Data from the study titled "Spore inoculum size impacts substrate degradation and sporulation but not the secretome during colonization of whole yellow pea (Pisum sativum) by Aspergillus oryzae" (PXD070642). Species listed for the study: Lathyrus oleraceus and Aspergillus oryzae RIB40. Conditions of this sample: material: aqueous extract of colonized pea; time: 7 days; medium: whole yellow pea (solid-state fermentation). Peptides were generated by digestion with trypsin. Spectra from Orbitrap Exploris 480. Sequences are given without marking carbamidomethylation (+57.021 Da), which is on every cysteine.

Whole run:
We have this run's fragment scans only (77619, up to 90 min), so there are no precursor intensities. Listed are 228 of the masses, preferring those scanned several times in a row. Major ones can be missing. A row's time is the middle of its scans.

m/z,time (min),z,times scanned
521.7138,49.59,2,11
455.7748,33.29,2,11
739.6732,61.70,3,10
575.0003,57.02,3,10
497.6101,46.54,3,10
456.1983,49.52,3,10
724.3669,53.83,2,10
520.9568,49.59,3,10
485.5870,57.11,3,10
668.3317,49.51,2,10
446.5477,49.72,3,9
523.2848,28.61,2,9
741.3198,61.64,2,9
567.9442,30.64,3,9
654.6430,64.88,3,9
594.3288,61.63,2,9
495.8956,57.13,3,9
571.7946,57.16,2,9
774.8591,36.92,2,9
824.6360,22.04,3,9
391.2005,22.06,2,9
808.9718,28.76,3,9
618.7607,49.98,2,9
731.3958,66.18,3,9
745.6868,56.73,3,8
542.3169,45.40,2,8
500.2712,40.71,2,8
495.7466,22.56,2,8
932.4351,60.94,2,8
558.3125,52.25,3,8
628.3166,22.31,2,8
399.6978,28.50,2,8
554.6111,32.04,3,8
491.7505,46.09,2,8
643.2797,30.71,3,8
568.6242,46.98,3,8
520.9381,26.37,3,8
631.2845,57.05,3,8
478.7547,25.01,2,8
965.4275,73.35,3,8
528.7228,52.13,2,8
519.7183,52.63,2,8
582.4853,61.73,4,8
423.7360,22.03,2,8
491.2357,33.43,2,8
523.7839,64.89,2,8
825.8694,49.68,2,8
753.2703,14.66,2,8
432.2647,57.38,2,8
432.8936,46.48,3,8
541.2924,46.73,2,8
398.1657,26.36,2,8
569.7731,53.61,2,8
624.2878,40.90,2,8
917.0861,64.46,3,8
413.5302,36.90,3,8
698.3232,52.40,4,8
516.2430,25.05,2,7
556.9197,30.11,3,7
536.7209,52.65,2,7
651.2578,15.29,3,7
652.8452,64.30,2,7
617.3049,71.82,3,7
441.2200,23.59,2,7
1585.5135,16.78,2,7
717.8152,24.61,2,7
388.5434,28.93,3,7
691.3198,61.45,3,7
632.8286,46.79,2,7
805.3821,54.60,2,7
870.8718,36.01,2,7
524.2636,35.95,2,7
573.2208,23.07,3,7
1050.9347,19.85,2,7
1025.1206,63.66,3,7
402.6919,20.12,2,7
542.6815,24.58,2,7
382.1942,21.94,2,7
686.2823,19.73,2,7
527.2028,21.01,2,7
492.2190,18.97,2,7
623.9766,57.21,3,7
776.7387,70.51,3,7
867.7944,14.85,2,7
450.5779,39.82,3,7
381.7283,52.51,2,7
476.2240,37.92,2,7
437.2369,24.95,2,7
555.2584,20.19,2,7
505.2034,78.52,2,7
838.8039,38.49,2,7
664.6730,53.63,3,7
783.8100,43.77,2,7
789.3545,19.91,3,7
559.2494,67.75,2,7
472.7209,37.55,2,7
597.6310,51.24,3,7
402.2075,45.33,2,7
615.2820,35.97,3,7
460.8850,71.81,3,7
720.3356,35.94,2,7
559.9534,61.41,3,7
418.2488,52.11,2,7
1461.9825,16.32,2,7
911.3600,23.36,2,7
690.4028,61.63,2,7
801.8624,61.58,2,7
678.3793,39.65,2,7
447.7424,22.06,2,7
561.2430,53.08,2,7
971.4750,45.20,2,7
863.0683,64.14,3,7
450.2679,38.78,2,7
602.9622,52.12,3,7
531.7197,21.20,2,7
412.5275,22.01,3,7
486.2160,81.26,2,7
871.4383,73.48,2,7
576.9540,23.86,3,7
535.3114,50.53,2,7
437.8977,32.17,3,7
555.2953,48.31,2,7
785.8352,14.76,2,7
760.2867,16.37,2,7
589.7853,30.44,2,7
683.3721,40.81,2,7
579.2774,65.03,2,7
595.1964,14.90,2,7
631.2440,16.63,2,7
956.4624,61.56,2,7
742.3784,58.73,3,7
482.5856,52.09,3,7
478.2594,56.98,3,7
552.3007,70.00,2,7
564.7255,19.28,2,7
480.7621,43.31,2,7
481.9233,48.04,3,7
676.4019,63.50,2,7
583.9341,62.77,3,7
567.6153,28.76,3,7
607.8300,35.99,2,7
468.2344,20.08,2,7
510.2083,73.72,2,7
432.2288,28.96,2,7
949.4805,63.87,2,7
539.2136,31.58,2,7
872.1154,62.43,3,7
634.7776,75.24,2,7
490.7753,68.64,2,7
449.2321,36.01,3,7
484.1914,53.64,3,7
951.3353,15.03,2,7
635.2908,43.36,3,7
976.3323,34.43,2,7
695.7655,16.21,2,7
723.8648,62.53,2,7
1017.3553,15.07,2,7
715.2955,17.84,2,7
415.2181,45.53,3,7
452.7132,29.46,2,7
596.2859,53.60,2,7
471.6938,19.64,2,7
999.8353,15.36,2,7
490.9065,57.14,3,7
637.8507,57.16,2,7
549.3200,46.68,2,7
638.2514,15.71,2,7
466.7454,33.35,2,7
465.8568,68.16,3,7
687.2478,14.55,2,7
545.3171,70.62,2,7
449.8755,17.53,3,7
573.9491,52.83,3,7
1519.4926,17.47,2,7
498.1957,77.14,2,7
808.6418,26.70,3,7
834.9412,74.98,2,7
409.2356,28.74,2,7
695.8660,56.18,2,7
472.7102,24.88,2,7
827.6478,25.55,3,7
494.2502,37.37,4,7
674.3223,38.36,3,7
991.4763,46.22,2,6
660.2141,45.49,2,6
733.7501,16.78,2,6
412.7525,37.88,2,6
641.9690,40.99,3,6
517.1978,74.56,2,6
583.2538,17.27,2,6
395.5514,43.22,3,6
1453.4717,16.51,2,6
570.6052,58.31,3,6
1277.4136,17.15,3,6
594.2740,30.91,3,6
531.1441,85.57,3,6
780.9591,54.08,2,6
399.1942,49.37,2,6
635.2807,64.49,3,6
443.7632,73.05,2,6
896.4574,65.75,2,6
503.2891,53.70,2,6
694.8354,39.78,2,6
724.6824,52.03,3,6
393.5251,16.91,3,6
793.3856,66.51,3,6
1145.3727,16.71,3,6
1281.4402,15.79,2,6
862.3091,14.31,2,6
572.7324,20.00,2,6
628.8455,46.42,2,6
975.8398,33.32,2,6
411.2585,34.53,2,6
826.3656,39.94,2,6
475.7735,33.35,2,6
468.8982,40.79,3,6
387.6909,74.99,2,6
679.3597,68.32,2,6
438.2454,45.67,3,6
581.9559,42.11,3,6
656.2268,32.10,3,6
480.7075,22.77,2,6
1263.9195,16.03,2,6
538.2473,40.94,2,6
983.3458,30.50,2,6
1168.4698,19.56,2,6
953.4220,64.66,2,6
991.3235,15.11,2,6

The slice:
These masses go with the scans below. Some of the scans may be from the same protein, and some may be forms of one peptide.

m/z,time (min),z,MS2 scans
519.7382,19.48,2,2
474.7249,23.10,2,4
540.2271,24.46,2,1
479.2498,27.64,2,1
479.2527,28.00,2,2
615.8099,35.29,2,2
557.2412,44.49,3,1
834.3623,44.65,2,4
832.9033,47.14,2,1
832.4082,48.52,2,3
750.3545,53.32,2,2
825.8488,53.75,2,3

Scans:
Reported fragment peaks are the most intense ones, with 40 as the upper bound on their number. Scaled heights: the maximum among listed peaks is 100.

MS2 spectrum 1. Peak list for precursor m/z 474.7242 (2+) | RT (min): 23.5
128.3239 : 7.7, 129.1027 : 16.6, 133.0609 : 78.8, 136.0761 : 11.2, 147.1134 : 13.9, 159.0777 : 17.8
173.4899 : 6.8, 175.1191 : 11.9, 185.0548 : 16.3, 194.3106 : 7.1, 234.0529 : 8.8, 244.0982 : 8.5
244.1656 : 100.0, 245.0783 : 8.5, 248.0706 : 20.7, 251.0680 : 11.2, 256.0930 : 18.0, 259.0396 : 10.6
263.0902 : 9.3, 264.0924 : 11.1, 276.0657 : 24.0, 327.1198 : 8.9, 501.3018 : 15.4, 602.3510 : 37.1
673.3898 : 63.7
Fragment assignments: y(1) +K at 147.1134, y(2) +P at 244.1656, y(5) +GSI at 501.3018, y(6) +T at 602.3510, y(7) +A at 673.3898, b(2) +DC at 276.0657, y(1)-H2O at 129.1027, a(2) at 248.0706, internal TG at 159.0777
What it could be:
#1 DCATGSIPK, 99%
From: DNA, SC003 (AO090003000045, Q2UMD2)

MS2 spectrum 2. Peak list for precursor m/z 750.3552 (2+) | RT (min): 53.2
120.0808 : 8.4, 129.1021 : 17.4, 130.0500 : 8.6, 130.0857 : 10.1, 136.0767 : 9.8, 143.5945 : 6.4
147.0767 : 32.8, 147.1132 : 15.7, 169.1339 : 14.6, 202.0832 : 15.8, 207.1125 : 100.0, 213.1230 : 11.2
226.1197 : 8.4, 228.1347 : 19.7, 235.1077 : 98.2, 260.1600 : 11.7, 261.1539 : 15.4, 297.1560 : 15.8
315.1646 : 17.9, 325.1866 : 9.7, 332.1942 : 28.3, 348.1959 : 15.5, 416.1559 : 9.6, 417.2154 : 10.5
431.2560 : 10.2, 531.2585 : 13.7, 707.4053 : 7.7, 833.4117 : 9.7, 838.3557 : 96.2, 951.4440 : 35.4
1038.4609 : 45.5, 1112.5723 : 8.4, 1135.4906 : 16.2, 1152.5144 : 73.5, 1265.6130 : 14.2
Fragment assignments: y(1) +K at 147.1132, y(2) +N at 261.1539, y(3) +A at 332.1942, y(4) +V at 431.2560, y(7) +SCC at 838.3557, y(8) +I at 951.4440, y(9) +S at 1038.4609, y(10) +N at 1152.5144, y(11) +I at 1265.6130, b(2) +SF at 235.1077, b(3) +I at 348.1959, y(1)-H2O at 129.1021, y(1)-NH3 at 130.0857, y(3)-NH3 at 315.1646, y(10)-NH3 at 1135.4906, b(5)-H2O at 531.2585, a(2) at 207.1125, internal NS at 202.0832, internal IN at 228.1347, F immonium at 120.0808
What it could be:
#1 SFINSISCCVANK, 99%
From: DNA, SC003 (AO090003000045, Q2UMD2)

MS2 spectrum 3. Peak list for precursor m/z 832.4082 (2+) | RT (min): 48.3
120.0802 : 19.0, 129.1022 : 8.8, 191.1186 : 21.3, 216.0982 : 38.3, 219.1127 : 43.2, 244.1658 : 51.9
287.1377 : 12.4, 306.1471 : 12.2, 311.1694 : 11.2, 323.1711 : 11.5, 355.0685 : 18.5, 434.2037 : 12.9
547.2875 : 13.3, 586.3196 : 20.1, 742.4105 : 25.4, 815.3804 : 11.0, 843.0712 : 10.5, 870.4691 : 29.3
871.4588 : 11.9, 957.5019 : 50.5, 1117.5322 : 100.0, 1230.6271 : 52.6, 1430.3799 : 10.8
Fragment assignments: y(2) +PK at 244.1658, y(5) +NDL at 586.3196, y(7) +GV at 742.4105, y(9) +GA at 870.4691, y(10) +S at 957.5019, y(11) +C at 1117.5322, y(12) +L at 1230.6271, b(2) +FA at 219.1127, b(3) +S at 306.1471, b(4) +Q at 434.2037, b(5) +L at 547.2875, y(1)-H2O at 129.1022, a(2) at 191.1186, internal SQ at 216.0982, internal ASQ at 287.1377, F immonium at 120.0802
What it could be:
#1 FASQLCSGAGVNDLPK, 99%
From: DNA, SC003 (AO090003000045, Q2UMD2)

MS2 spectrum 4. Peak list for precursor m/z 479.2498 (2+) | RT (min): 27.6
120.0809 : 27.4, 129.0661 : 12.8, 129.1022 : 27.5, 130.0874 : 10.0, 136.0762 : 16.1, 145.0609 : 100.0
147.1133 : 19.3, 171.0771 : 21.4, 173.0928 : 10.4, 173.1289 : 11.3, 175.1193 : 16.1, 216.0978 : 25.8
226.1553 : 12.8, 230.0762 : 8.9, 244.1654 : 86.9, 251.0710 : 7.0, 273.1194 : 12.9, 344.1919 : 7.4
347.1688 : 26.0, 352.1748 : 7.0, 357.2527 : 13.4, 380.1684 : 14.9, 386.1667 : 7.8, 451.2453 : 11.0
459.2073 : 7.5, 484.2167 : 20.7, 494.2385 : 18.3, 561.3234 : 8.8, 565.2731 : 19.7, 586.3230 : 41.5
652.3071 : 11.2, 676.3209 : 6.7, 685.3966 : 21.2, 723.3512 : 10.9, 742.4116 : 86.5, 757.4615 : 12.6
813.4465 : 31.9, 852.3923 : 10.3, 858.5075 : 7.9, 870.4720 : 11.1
Against scan 3, this peptide measures about 706.32 Da lighter. Shared peaks include that scan's y(2), y(5), y(7) and y(9).
Fragment assignments: y(1) +K at 147.1133, y(2) +P at 244.1654, y(3) +L at 357.2527, y(5) +ND at 586.3230, y(6) +V at 685.3966, y(7) +G at 742.4116, y(8) +A at 813.4465, y(9) +G at 870.4720, b(2) +SG at 145.0609, b(3) +A at 216.0978, b(4) +G at 273.1194, y(1)-H2O at 129.1022, y(1)-NH3 at 130.0874, y(2)-H2O at 226.1553, internal GA at 129.0661, internal ND at 230.0762, internal GVND at 386.1667
What it could be:
#1 SGAGVNDLPK, 90%
From: DNA, SC003 (AO090003000045, Q2UMD2)

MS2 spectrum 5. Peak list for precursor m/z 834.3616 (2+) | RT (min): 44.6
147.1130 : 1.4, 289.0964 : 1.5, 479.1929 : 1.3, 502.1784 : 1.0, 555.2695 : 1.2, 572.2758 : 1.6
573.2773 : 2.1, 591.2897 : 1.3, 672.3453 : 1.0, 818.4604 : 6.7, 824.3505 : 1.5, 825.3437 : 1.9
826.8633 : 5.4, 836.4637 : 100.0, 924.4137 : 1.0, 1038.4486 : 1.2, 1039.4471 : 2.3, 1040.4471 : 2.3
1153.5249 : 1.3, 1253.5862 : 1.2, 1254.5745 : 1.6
Fragment assignments: y(1) +K at 147.1130, y(4) +CGD at 479.1929, b(2) +QC at 289.0964, precursor-H2O++ at 825.3437
What it could be:
#1 QCQTIDVACICGDK, 60%
#2 something unlisted, 40%
From: DNA, SC003 (AO090003000045, Q2UMD2), if the peptide is right

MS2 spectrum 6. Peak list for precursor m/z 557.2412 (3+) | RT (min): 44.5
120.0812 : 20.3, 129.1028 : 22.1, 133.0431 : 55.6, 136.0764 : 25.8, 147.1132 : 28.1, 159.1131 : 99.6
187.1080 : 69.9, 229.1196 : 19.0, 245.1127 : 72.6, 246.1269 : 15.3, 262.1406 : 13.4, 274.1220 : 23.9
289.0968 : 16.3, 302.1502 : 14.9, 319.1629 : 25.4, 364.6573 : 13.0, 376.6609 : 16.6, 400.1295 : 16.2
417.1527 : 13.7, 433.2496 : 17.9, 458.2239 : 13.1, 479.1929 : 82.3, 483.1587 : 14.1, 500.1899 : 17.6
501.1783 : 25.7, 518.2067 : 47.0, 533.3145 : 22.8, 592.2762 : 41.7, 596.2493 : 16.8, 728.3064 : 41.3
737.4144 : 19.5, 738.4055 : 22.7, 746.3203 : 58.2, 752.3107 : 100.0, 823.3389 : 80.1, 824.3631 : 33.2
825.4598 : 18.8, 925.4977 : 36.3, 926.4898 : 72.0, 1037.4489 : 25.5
Fragment assignments: y(1) +K at 147.1132, y(2) +D at 262.1406, y(3) +G at 319.1629, y(4) +C at 479.1929, y(5) +I at 592.2762, y(6) +C at 752.3107, y(6)++ at 376.6609, y(7) +A at 823.3389, y(9) +DV at 1037.4489, b(2) +QC at 289.0968, b(3) +Q at 417.1527, b(4) +T at 518.2067, b(6) +ID at 746.3203, y(1)-H2O at 129.1028, y(2)-NH3 at 245.1127, b(3)-NH3 at 400.1295, b(4)-H2O at 500.1899, b(4)-NH3 at 501.1783, b(6)-H2O at 728.3064, internal ID at 229.1196, internal CI-CO at 246.1269, internal CI at 274.1220, internal QTID at 458.2239, C(cam) immonium at 133.0431
What it could be:
#1 QCQTIDVACICGDK selected as M+2, 90%
From: DNA, SC003 (AO090003000045, Q2UMD2)

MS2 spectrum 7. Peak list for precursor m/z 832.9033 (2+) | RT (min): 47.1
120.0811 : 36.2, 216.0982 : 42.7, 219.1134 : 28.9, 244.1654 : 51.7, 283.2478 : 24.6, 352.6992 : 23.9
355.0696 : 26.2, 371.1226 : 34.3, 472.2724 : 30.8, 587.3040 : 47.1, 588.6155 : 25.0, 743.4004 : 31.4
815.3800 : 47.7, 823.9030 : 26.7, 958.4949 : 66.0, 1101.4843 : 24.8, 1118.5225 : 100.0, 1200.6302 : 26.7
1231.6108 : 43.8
Compared with scan 3, the neutral mass is about 0.99 Da heavier. Recurring here: that scan's b(2) and y(2). Shifted by that mass: that scan's y(5) to 587.3040, y(7) to 743.4004, y(10) to 958.4949, y(11) to 1118.5225, y(12) to 1231.6108.
Fragment assignments: y(2) +PK at 244.1654, y(4) +DL at 472.2724, y(5) +N[+0.9840] at 587.3040, y(7) +GV at 743.4004, y(10) +SGA at 958.4949, y(11) +C at 1118.5225, y(12) +L at 1231.6108, b(2) +FA at 219.1134, y(11)-NH3 at 1101.4843, precursor-H2O++ at 823.9030, internal SQ at 216.0982, F immonium at 120.0811
What it could be:
#1 FASQLCSGAGVN[+0.9840]DLPK, 98%
From: DNA, SC003 (AO090003000045, Q2UMD2)

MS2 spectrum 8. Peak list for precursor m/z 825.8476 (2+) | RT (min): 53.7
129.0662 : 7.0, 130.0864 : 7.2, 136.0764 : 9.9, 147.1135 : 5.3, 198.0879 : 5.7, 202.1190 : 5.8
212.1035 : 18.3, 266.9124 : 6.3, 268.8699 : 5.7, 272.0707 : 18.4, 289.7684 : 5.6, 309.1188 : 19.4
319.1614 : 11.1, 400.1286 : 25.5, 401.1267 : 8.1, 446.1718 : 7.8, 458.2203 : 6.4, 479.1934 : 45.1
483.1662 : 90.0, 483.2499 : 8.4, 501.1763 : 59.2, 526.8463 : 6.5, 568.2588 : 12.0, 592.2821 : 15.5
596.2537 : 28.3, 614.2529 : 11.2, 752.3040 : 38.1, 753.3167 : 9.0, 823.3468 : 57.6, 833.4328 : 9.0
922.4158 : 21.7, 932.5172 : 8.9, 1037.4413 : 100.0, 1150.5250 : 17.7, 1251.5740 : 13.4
Fragment assignments: y(1) +K at 147.1135, y(3) +GD at 319.1614, y(4) +C at 479.1934, y(5) +I at 592.2821, y(6) +C at 752.3040, y(7) +A at 823.3468, y(8) +V at 922.4158, y(9) +D at 1037.4413, y(10) +I at 1150.5250, y(11) +T at 1251.5740, b(2) +[-17.0265]-QC at 272.0707, b(3) +Q at 400.1286, b(4) +T at 501.1763, y(1)-NH3 at 130.0864, b(4)-H2O at 483.1662, b(5)-H2O at 596.2537, internal DVAC at 446.1718
What it could be:
#1 [-17.0265]-QCQTIDVACICGDK, 99%
From: DNA, SC003 (AO090003000045, Q2UMD2)

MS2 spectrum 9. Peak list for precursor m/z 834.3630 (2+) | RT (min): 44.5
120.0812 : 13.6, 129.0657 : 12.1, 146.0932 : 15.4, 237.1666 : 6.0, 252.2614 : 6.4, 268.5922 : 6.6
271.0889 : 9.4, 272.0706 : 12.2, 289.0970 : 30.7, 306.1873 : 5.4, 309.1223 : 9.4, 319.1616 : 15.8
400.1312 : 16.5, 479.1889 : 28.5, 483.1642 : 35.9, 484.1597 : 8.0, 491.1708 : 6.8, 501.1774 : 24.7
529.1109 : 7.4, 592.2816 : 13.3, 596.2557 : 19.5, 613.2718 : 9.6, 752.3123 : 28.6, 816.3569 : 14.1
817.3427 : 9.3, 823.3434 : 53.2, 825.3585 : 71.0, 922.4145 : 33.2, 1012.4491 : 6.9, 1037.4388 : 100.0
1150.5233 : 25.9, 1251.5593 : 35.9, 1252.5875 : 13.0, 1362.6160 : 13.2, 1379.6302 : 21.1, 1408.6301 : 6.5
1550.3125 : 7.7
Relative to scan 8, this peptide measures about 17.03 Da heavier. Recurring here: scan 8's y(3), y(4), y(5), y(6), y(7), y(8), y(9) and y(10). Moved by the same mass: that scan's b(2) to 289.0970.
Fragment assignments: y(3) +GDK at 319.1616, y(4) +C at 479.1889, y(5) +I at 592.2816, y(6) +C at 752.3123, y(7) +A at 823.3434, y(8) +V at 922.4145, y(9) +D at 1037.4388, y(10) +I at 1150.5233, y(12) +QT at 1379.6302, b(2) +QC at 289.0970, y(12)-NH3 at 1362.6160, b(2)-H2O at 271.0889, b(2)-NH3 at 272.0706, b(3)-NH3 at 400.1312, b(4)-NH3 at 501.1774, b(5)-H2O at 613.2718, precursor-H2O++ at 825.3585, internal CICG at 491.1708
What it could be:
#1 QCQTIDVACICGDK, 99%
From: DNA, SC003 (AO090003000045, Q2UMD2)

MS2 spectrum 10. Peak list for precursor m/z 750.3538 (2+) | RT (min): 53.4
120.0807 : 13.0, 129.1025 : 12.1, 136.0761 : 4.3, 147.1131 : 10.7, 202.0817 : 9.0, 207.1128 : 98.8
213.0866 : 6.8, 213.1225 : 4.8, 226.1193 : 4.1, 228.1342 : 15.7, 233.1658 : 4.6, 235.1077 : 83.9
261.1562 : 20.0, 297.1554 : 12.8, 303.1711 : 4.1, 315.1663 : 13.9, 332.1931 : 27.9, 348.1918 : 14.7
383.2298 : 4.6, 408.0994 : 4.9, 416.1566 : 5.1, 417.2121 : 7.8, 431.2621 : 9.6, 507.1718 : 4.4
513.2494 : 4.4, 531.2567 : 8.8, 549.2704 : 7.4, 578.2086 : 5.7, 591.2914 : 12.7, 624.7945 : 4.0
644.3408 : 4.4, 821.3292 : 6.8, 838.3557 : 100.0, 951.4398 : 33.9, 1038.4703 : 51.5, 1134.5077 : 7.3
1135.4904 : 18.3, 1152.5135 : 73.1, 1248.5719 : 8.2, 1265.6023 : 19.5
The same precursor as scan 2 and at about the same time. The peaks in common include scan 2's y(2), y(3), y(4), y(7), y(8), y(9), y(10) and y(11).
Fragment assignments: y(1) +K at 147.1131, y(2) +N at 261.1562, y(3) +A at 332.1931, y(4) +V at 431.2621, y(5) +C at 591.2914, y(7) +SC at 838.3557, y(8) +I at 951.4398, y(9) +S at 1038.4703, y(10) +N at 1152.5135, y(11) +I at 1265.6023, b(2) +SF at 235.1077, b(3) +I at 348.1918, b(5) +NS at 549.2704, y(1)-H2O at 129.1025, y(3)-NH3 at 315.1663, y(7)-NH3 at 821.3292, y(10)-H2O at 1134.5077, y(10)-NH3 at 1135.4904, y(11)-NH3 at 1248.5719, y(11)-NH3++ at 624.7945, b(5)-H2O at 531.2567, b(6)-H2O at 644.3408, a(2) at 207.1128, internal NS at 202.0817, internal IN at 228.1342, internal SCC at 408.0994, internal SCCV at 507.1718, F immonium at 120.0807
What it could be:
#1 SFINSISCCVANK, 99%
From: DNA, SC003 (AO090003000045, Q2UMD2)

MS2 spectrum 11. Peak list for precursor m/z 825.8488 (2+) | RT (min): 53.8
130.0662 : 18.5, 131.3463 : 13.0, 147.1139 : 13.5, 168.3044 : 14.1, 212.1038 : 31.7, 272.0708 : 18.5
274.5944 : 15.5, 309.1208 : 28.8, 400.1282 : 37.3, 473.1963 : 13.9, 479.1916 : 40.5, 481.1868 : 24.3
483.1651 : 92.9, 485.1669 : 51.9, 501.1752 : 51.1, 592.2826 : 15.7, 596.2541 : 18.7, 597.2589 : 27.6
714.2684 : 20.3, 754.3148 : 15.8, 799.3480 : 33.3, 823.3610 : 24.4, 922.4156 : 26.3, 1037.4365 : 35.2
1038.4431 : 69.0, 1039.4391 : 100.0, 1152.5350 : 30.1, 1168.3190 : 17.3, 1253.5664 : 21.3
The same precursor as scan 8 and at about the same time. Shared peaks include scan 8's b(2), b(3), b(4), y(1), y(4), y(5), y(8) and y(9).
Fragment assignments: y(1) +K at 147.1139, y(4) +CGD at 479.1916, y(5) +I at 592.2826, y(8) +VAC at 922.4156, y(9) +D at 1037.4365, b(2) +[-17.0265]-QC at 272.0708, b(3) +Q at 400.1282, b(4) +T at 501.1752, b(4)-H2O at 483.1651, b(5)-H2O at 596.2541
What it could be:
#1 [-17.0265]-QCQTIDVACICGDK, 99%
From: DNA, SC003 (AO090003000045, Q2UMD2)

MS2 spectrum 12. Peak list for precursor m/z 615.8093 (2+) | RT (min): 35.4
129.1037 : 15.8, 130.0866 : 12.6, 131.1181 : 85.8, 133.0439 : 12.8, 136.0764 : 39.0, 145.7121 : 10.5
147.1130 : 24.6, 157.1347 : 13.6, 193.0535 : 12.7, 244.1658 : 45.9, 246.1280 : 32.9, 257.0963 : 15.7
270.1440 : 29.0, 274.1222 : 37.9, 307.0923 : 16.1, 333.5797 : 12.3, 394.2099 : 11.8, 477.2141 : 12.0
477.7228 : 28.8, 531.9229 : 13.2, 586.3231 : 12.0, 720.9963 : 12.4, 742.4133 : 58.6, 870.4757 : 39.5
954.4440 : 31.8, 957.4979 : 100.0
Compared with scan 4, the neutral mass is about 273.12 Da heavier. Recurring here: that scan's y(1), y(2), y(5), y(7) and y(9).
Fragment assignments: y(1) +K at 147.1130, y(2) +P at 244.1658, y(5) +NDL at 586.3231, y(7) +GV at 742.4133, y(9) +GA at 870.4757, y(10) +S at 957.4979, b(2) +LC at 274.1222, y(1)-H2O at 129.1037, y(1)-NH3 at 130.0866, a(2) at 246.1280, C(cam) immonium at 133.0439
What it could be:
#1 LCSGAGVNDLPK, 99%
From: DNA, SC003 (AO090003000045, Q2UMD2)

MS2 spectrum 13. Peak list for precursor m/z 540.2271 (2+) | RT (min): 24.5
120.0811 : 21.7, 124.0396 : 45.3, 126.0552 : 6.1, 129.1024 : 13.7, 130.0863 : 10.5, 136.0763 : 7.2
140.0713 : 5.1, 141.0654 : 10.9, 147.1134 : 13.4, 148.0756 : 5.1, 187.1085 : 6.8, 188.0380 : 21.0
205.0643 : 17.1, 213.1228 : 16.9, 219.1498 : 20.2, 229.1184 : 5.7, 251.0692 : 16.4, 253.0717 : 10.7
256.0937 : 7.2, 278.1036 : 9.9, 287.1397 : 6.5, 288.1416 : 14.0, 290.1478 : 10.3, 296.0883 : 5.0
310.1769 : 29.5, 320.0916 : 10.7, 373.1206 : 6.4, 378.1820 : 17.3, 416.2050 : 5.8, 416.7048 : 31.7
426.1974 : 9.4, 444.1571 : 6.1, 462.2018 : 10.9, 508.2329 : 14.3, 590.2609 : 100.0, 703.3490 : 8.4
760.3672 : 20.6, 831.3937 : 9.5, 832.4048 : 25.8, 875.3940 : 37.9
Fragment assignments: y(1) +K at 147.1134, y(3) +CA at 378.1820, y(5) +PD at 590.2609, y(6) +L at 703.3490, y(7) +G at 760.3672, y(8) +D at 875.3940, b(2) +GM[+15.9949] at 205.0643, b(3) +D at 320.0916, y(1)-H2O at 129.1024, y(1)-NH3 at 130.0863, b(2)-CH4SO at 141.0654, b(3)-CH4SO at 256.0937, b(5)-CH4SO at 426.1974, precursor-CH4SO++ at 508.2329, internal PDC at 373.1206, internal PDCA at 444.1571
What it could be:
#1 GM[+15.9949]DGLPDCAK, 99%
From: DNA, SC003 (AO090003000045, Q2UMD2)

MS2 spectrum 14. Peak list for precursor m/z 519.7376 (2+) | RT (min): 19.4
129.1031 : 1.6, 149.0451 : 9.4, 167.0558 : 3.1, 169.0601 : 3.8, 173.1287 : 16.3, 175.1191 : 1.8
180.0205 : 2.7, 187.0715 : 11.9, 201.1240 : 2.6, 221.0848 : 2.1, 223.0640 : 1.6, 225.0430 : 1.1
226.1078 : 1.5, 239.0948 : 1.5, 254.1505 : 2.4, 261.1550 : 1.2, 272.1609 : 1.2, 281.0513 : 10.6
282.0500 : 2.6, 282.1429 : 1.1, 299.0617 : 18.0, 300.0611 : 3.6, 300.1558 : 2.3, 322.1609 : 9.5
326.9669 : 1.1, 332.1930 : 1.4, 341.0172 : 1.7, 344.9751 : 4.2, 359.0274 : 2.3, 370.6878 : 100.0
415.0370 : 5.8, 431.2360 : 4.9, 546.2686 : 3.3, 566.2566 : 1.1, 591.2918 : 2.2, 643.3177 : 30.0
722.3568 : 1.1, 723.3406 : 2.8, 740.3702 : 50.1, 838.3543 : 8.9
Compared with scan 10, the neutral mass is about 461.23 Da lighter. The peaks in common include scan 10's y(2), y(3), y(5) and y(7).
Fragment assignments: y(2) +NK at 261.1550, y(3) +A at 332.1930, y(5) +CV at 591.2918, y(7) +SC at 838.3543, b(2) +SI at 201.1240, y(1)-H2O at 129.1031, a(2) at 173.1287
What it could be:
#1 SISCCVANK, 60%
#2 something unlisted, 40%
From: DNA, SC003 (AO090003000045, Q2UMD2), if the peptide is right

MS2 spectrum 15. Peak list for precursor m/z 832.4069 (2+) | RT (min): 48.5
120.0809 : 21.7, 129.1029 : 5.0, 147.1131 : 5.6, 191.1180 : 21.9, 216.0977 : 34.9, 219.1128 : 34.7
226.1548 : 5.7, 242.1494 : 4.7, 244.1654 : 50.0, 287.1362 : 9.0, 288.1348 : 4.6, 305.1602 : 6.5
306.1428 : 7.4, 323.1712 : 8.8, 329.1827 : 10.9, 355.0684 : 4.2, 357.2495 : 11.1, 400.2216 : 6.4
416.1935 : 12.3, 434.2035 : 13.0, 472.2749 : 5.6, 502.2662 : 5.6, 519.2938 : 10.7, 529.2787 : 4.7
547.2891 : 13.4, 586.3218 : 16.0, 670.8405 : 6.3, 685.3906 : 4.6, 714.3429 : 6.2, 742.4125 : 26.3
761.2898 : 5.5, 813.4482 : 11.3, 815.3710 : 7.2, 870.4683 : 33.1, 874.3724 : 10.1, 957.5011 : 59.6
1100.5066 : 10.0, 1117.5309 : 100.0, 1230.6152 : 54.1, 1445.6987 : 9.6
Same precursor as scan 3 and at about the same time. Recurring here: scan 3's b(5), y(2), y(5), y(7), y(9), y(10), y(11) and y(12).
Fragment assignments: y(1) +K at 147.1131, y(2) +P at 244.1654, y(3) +L at 357.2495, y(4) +D at 472.2749, y(5) +N at 586.3218, y(6) +V at 685.3906, y(7) +G at 742.4125, y(8) +A at 813.4482, y(9) +G at 870.4683, y(10) +S at 957.5011, y(11) +C at 1117.5309, y(12) +L at 1230.6152, y(14) +SQ at 1445.6987, b(2) +FA at 219.1128, b(3) +S at 306.1428, b(4) +Q at 434.2035, b(5) +L at 547.2891, y(1)-H2O at 129.1029, y(2)-H2O at 226.1548, y(11)-NH3 at 1100.5066, y(13)-H2O++ at 670.8405, y(14)-H2O++ at 714.3429, b(3)-H2O at 288.1348, b(4)-H2O at 416.1935, b(5)-H2O at 529.2787, a(2) at 191.1180, a(5) at 519.2938, internal SQ at 216.0977, internal QL at 242.1494, internal ASQ at 287.1362, internal SQL at 329.1827, internal ASQL at 400.2216, F immonium at 120.0809
What it could be:
#1 FASQLCSGAGVNDLPK, 99%
From: DNA, SC003 (AO090003000045, Q2UMD2)

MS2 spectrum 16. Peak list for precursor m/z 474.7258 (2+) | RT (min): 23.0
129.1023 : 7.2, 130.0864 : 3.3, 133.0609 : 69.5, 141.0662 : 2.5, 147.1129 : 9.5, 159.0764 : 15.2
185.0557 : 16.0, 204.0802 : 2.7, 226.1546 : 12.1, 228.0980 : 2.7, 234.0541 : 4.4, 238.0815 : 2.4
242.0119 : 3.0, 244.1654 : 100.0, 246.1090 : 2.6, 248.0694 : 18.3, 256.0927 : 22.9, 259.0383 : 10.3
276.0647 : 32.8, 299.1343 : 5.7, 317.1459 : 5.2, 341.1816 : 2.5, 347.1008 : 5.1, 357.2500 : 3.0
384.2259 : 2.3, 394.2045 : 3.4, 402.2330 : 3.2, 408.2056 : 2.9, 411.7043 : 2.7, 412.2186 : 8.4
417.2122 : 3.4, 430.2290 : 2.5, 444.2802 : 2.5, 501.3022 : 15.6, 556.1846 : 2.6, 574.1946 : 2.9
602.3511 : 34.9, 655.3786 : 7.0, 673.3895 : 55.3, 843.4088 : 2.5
The same precursor as scan 1 and at about the same time. The peaks in common include that scan's b(2), y(1), y(2), y(5), y(6) and y(7).
Fragment assignments: y(1) +K at 147.1129, y(2) +P at 244.1654, y(3) +I at 357.2500, y(4) +S at 444.2802, y(5) +G at 501.3022, y(6) +T at 602.3511, y(7) +A at 673.3895, y(8)++ +C at 417.2122, b(2) +DC at 276.0647, b(3) +A at 347.1008, y(1)-H2O at 129.1023, y(1)-NH3 at 130.0864, y(2)-H2O at 226.1546, y(7)-H2O at 655.3786, y(8)-H2O++ at 408.2056, b(6)-H2O at 574.1946, a(2) at 248.0694, internal TG-H2O at 141.0662, internal TG at 159.0764, internal TGS-H2O at 228.0980, internal TGS at 246.1090, internal ATGS at 317.1459
What it could be:
#1 DCATGSIPK, 99%
From: DNA, SC003 (AO090003000045, Q2UMD2)

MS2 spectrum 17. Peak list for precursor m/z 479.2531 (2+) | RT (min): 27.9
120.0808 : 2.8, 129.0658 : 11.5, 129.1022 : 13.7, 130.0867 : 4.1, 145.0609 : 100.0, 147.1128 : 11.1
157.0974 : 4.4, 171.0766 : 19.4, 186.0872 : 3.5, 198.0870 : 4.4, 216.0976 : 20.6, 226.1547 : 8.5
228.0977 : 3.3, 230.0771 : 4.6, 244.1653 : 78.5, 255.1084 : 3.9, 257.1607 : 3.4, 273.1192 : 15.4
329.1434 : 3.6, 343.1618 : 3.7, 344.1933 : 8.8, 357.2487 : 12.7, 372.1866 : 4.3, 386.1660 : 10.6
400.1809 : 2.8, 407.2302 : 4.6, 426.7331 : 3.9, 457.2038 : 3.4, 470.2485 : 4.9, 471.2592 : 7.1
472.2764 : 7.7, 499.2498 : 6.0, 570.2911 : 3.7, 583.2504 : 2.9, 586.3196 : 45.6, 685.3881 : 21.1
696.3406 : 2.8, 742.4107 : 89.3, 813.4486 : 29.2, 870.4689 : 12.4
Same precursor as scan 4 and at about the same time. The peaks in common include that scan's y(1), y(2), y(3), y(5), y(6), y(7), y(8) and y(9).
Fragment assignments: y(1) +K at 147.1128, y(2) +P at 244.1653, y(3) +L at 357.2487, y(4) +D at 472.2764, y(5) +N at 586.3196, y(6) +V at 685.3881, y(7) +G at 742.4107, y(8) +A at 813.4486, y(8)++ at 407.2302, y(9) +G at 870.4689, b(2) +SG at 145.0609, b(3) +A at 216.0976, b(4) +G at 273.1192, b(5) +V at 372.1866, y(1)-H2O at 129.1022, y(1)-NH3 at 130.0867, y(2)-H2O at 226.1547, y(9)-H2O++ at 426.7331, b(3)-H2O at 198.0870, b(4)-H2O at 255.1084, b(7)-H2O at 583.2504, a(5) at 344.1933, precursor-H2O++ at 470.2485, internal GA at 129.0658, internal GV at 157.0974, internal GAG at 186.0872, internal ND at 230.0771, internal VND at 329.1434, internal NDL at 343.1618, internal GVND at 386.1660
What it could be:
#1 SGAGVNDLPK, 99%
From: DNA, SC003 (AO090003000045, Q2UMD2)

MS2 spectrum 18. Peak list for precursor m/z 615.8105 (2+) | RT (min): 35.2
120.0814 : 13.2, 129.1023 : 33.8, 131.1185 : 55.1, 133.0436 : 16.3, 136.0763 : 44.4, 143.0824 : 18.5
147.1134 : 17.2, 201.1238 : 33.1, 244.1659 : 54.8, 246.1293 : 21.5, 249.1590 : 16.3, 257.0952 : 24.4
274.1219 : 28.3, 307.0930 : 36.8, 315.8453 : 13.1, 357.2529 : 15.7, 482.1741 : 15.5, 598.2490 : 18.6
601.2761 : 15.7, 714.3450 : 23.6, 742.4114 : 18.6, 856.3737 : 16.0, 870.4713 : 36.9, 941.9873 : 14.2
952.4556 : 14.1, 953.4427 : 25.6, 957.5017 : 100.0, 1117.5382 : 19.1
Same precursor as scan 12 and at about the same time. Shared peaks include that scan's b(2), y(1), y(2), y(7), y(9) and y(10).
Fragment assignments: y(1) +K at 147.1134, y(2) +P at 244.1659, y(3) +L at 357.2529, y(7) at 742.4114, y(9) +GA at 870.4713, y(10) +S at 957.5017, y(11) +C at 1117.5382, b(2) +LC at 274.1219, y(1)-H2O at 129.1023, b(9)-H2O at 856.3737, a(2) at 246.1293, C(cam) immonium at 133.0436
What it could be:
#1 LCSGAGVNDLPK, 99%
From: DNA, SC003 (AO090003000045, Q2UMD2)

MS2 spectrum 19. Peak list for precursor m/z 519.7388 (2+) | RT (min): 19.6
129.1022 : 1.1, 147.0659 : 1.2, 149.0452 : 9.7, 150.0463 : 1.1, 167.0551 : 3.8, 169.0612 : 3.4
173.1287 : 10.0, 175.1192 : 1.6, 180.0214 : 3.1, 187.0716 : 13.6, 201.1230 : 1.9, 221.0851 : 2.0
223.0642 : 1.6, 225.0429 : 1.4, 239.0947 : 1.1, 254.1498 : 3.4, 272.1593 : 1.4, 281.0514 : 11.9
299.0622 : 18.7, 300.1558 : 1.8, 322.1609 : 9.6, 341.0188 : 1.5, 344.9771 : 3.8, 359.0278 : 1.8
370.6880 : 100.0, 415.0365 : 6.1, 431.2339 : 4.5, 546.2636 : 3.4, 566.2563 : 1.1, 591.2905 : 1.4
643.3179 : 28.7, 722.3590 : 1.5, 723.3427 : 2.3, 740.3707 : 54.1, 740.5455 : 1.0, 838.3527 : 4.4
Fragment assignments: y(5) at 591.2905, y(7) +SC at 838.3527, b(2) +SI at 201.1230, y(1)-H2O at 129.1022, a(2) at 173.1287
What it could be:
#1 SISCCVANK, 30%
#2 something unlisted, 70%
From: DNA, SC003 (AO090003000045, Q2UMD2), if the peptide is right

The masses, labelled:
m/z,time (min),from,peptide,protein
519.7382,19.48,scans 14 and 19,SISCCVANK (uncertain),"DNA, SC003 (Q2UMD2), if the peptide is right"
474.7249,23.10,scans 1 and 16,DCATGSIPK,"DNA, SC003 (Q2UMD2)"
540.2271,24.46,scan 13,GM[+15.9949]DGLPDCAK,"DNA, SC003 (Q2UMD2)"
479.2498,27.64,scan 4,SGAGVNDLPK,"DNA, SC003 (Q2UMD2)"
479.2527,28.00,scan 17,SGAGVNDLPK,"DNA, SC003 (Q2UMD2)"
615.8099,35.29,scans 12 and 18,LCSGAGVNDLPK,"DNA, SC003 (Q2UMD2)"
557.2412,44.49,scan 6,QCQTIDVACICGDK selected as M+2,"DNA, SC003 (Q2UMD2)"
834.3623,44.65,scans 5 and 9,QCQTIDVACICGDK,"DNA, SC003 (Q2UMD2)"
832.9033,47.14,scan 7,FASQLCSGAGVN[+0.9840]DLPK,"DNA, SC003 (Q2UMD2)"
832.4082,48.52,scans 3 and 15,FASQLCSGAGVNDLPK,"DNA, SC003 (Q2UMD2)"
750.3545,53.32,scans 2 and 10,SFINSISCCVANK,"DNA, SC003 (Q2UMD2)"
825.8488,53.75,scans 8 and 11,[-17.0265]-QCQTIDVACICGDK,"DNA, SC003 (Q2UMD2)"

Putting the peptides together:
- Scans 1, 2, 3, 4, 6, 7, 8, 9, 10, 11, 12, 13, 15, 16, 17 and 18: 7 peptides of DNA, SC003 (AO090003000045, Q2UMD2). These scans cover residues 21-66 and 78-93 of its 191 residues. Scans 5, 14 and 19 may belong here too.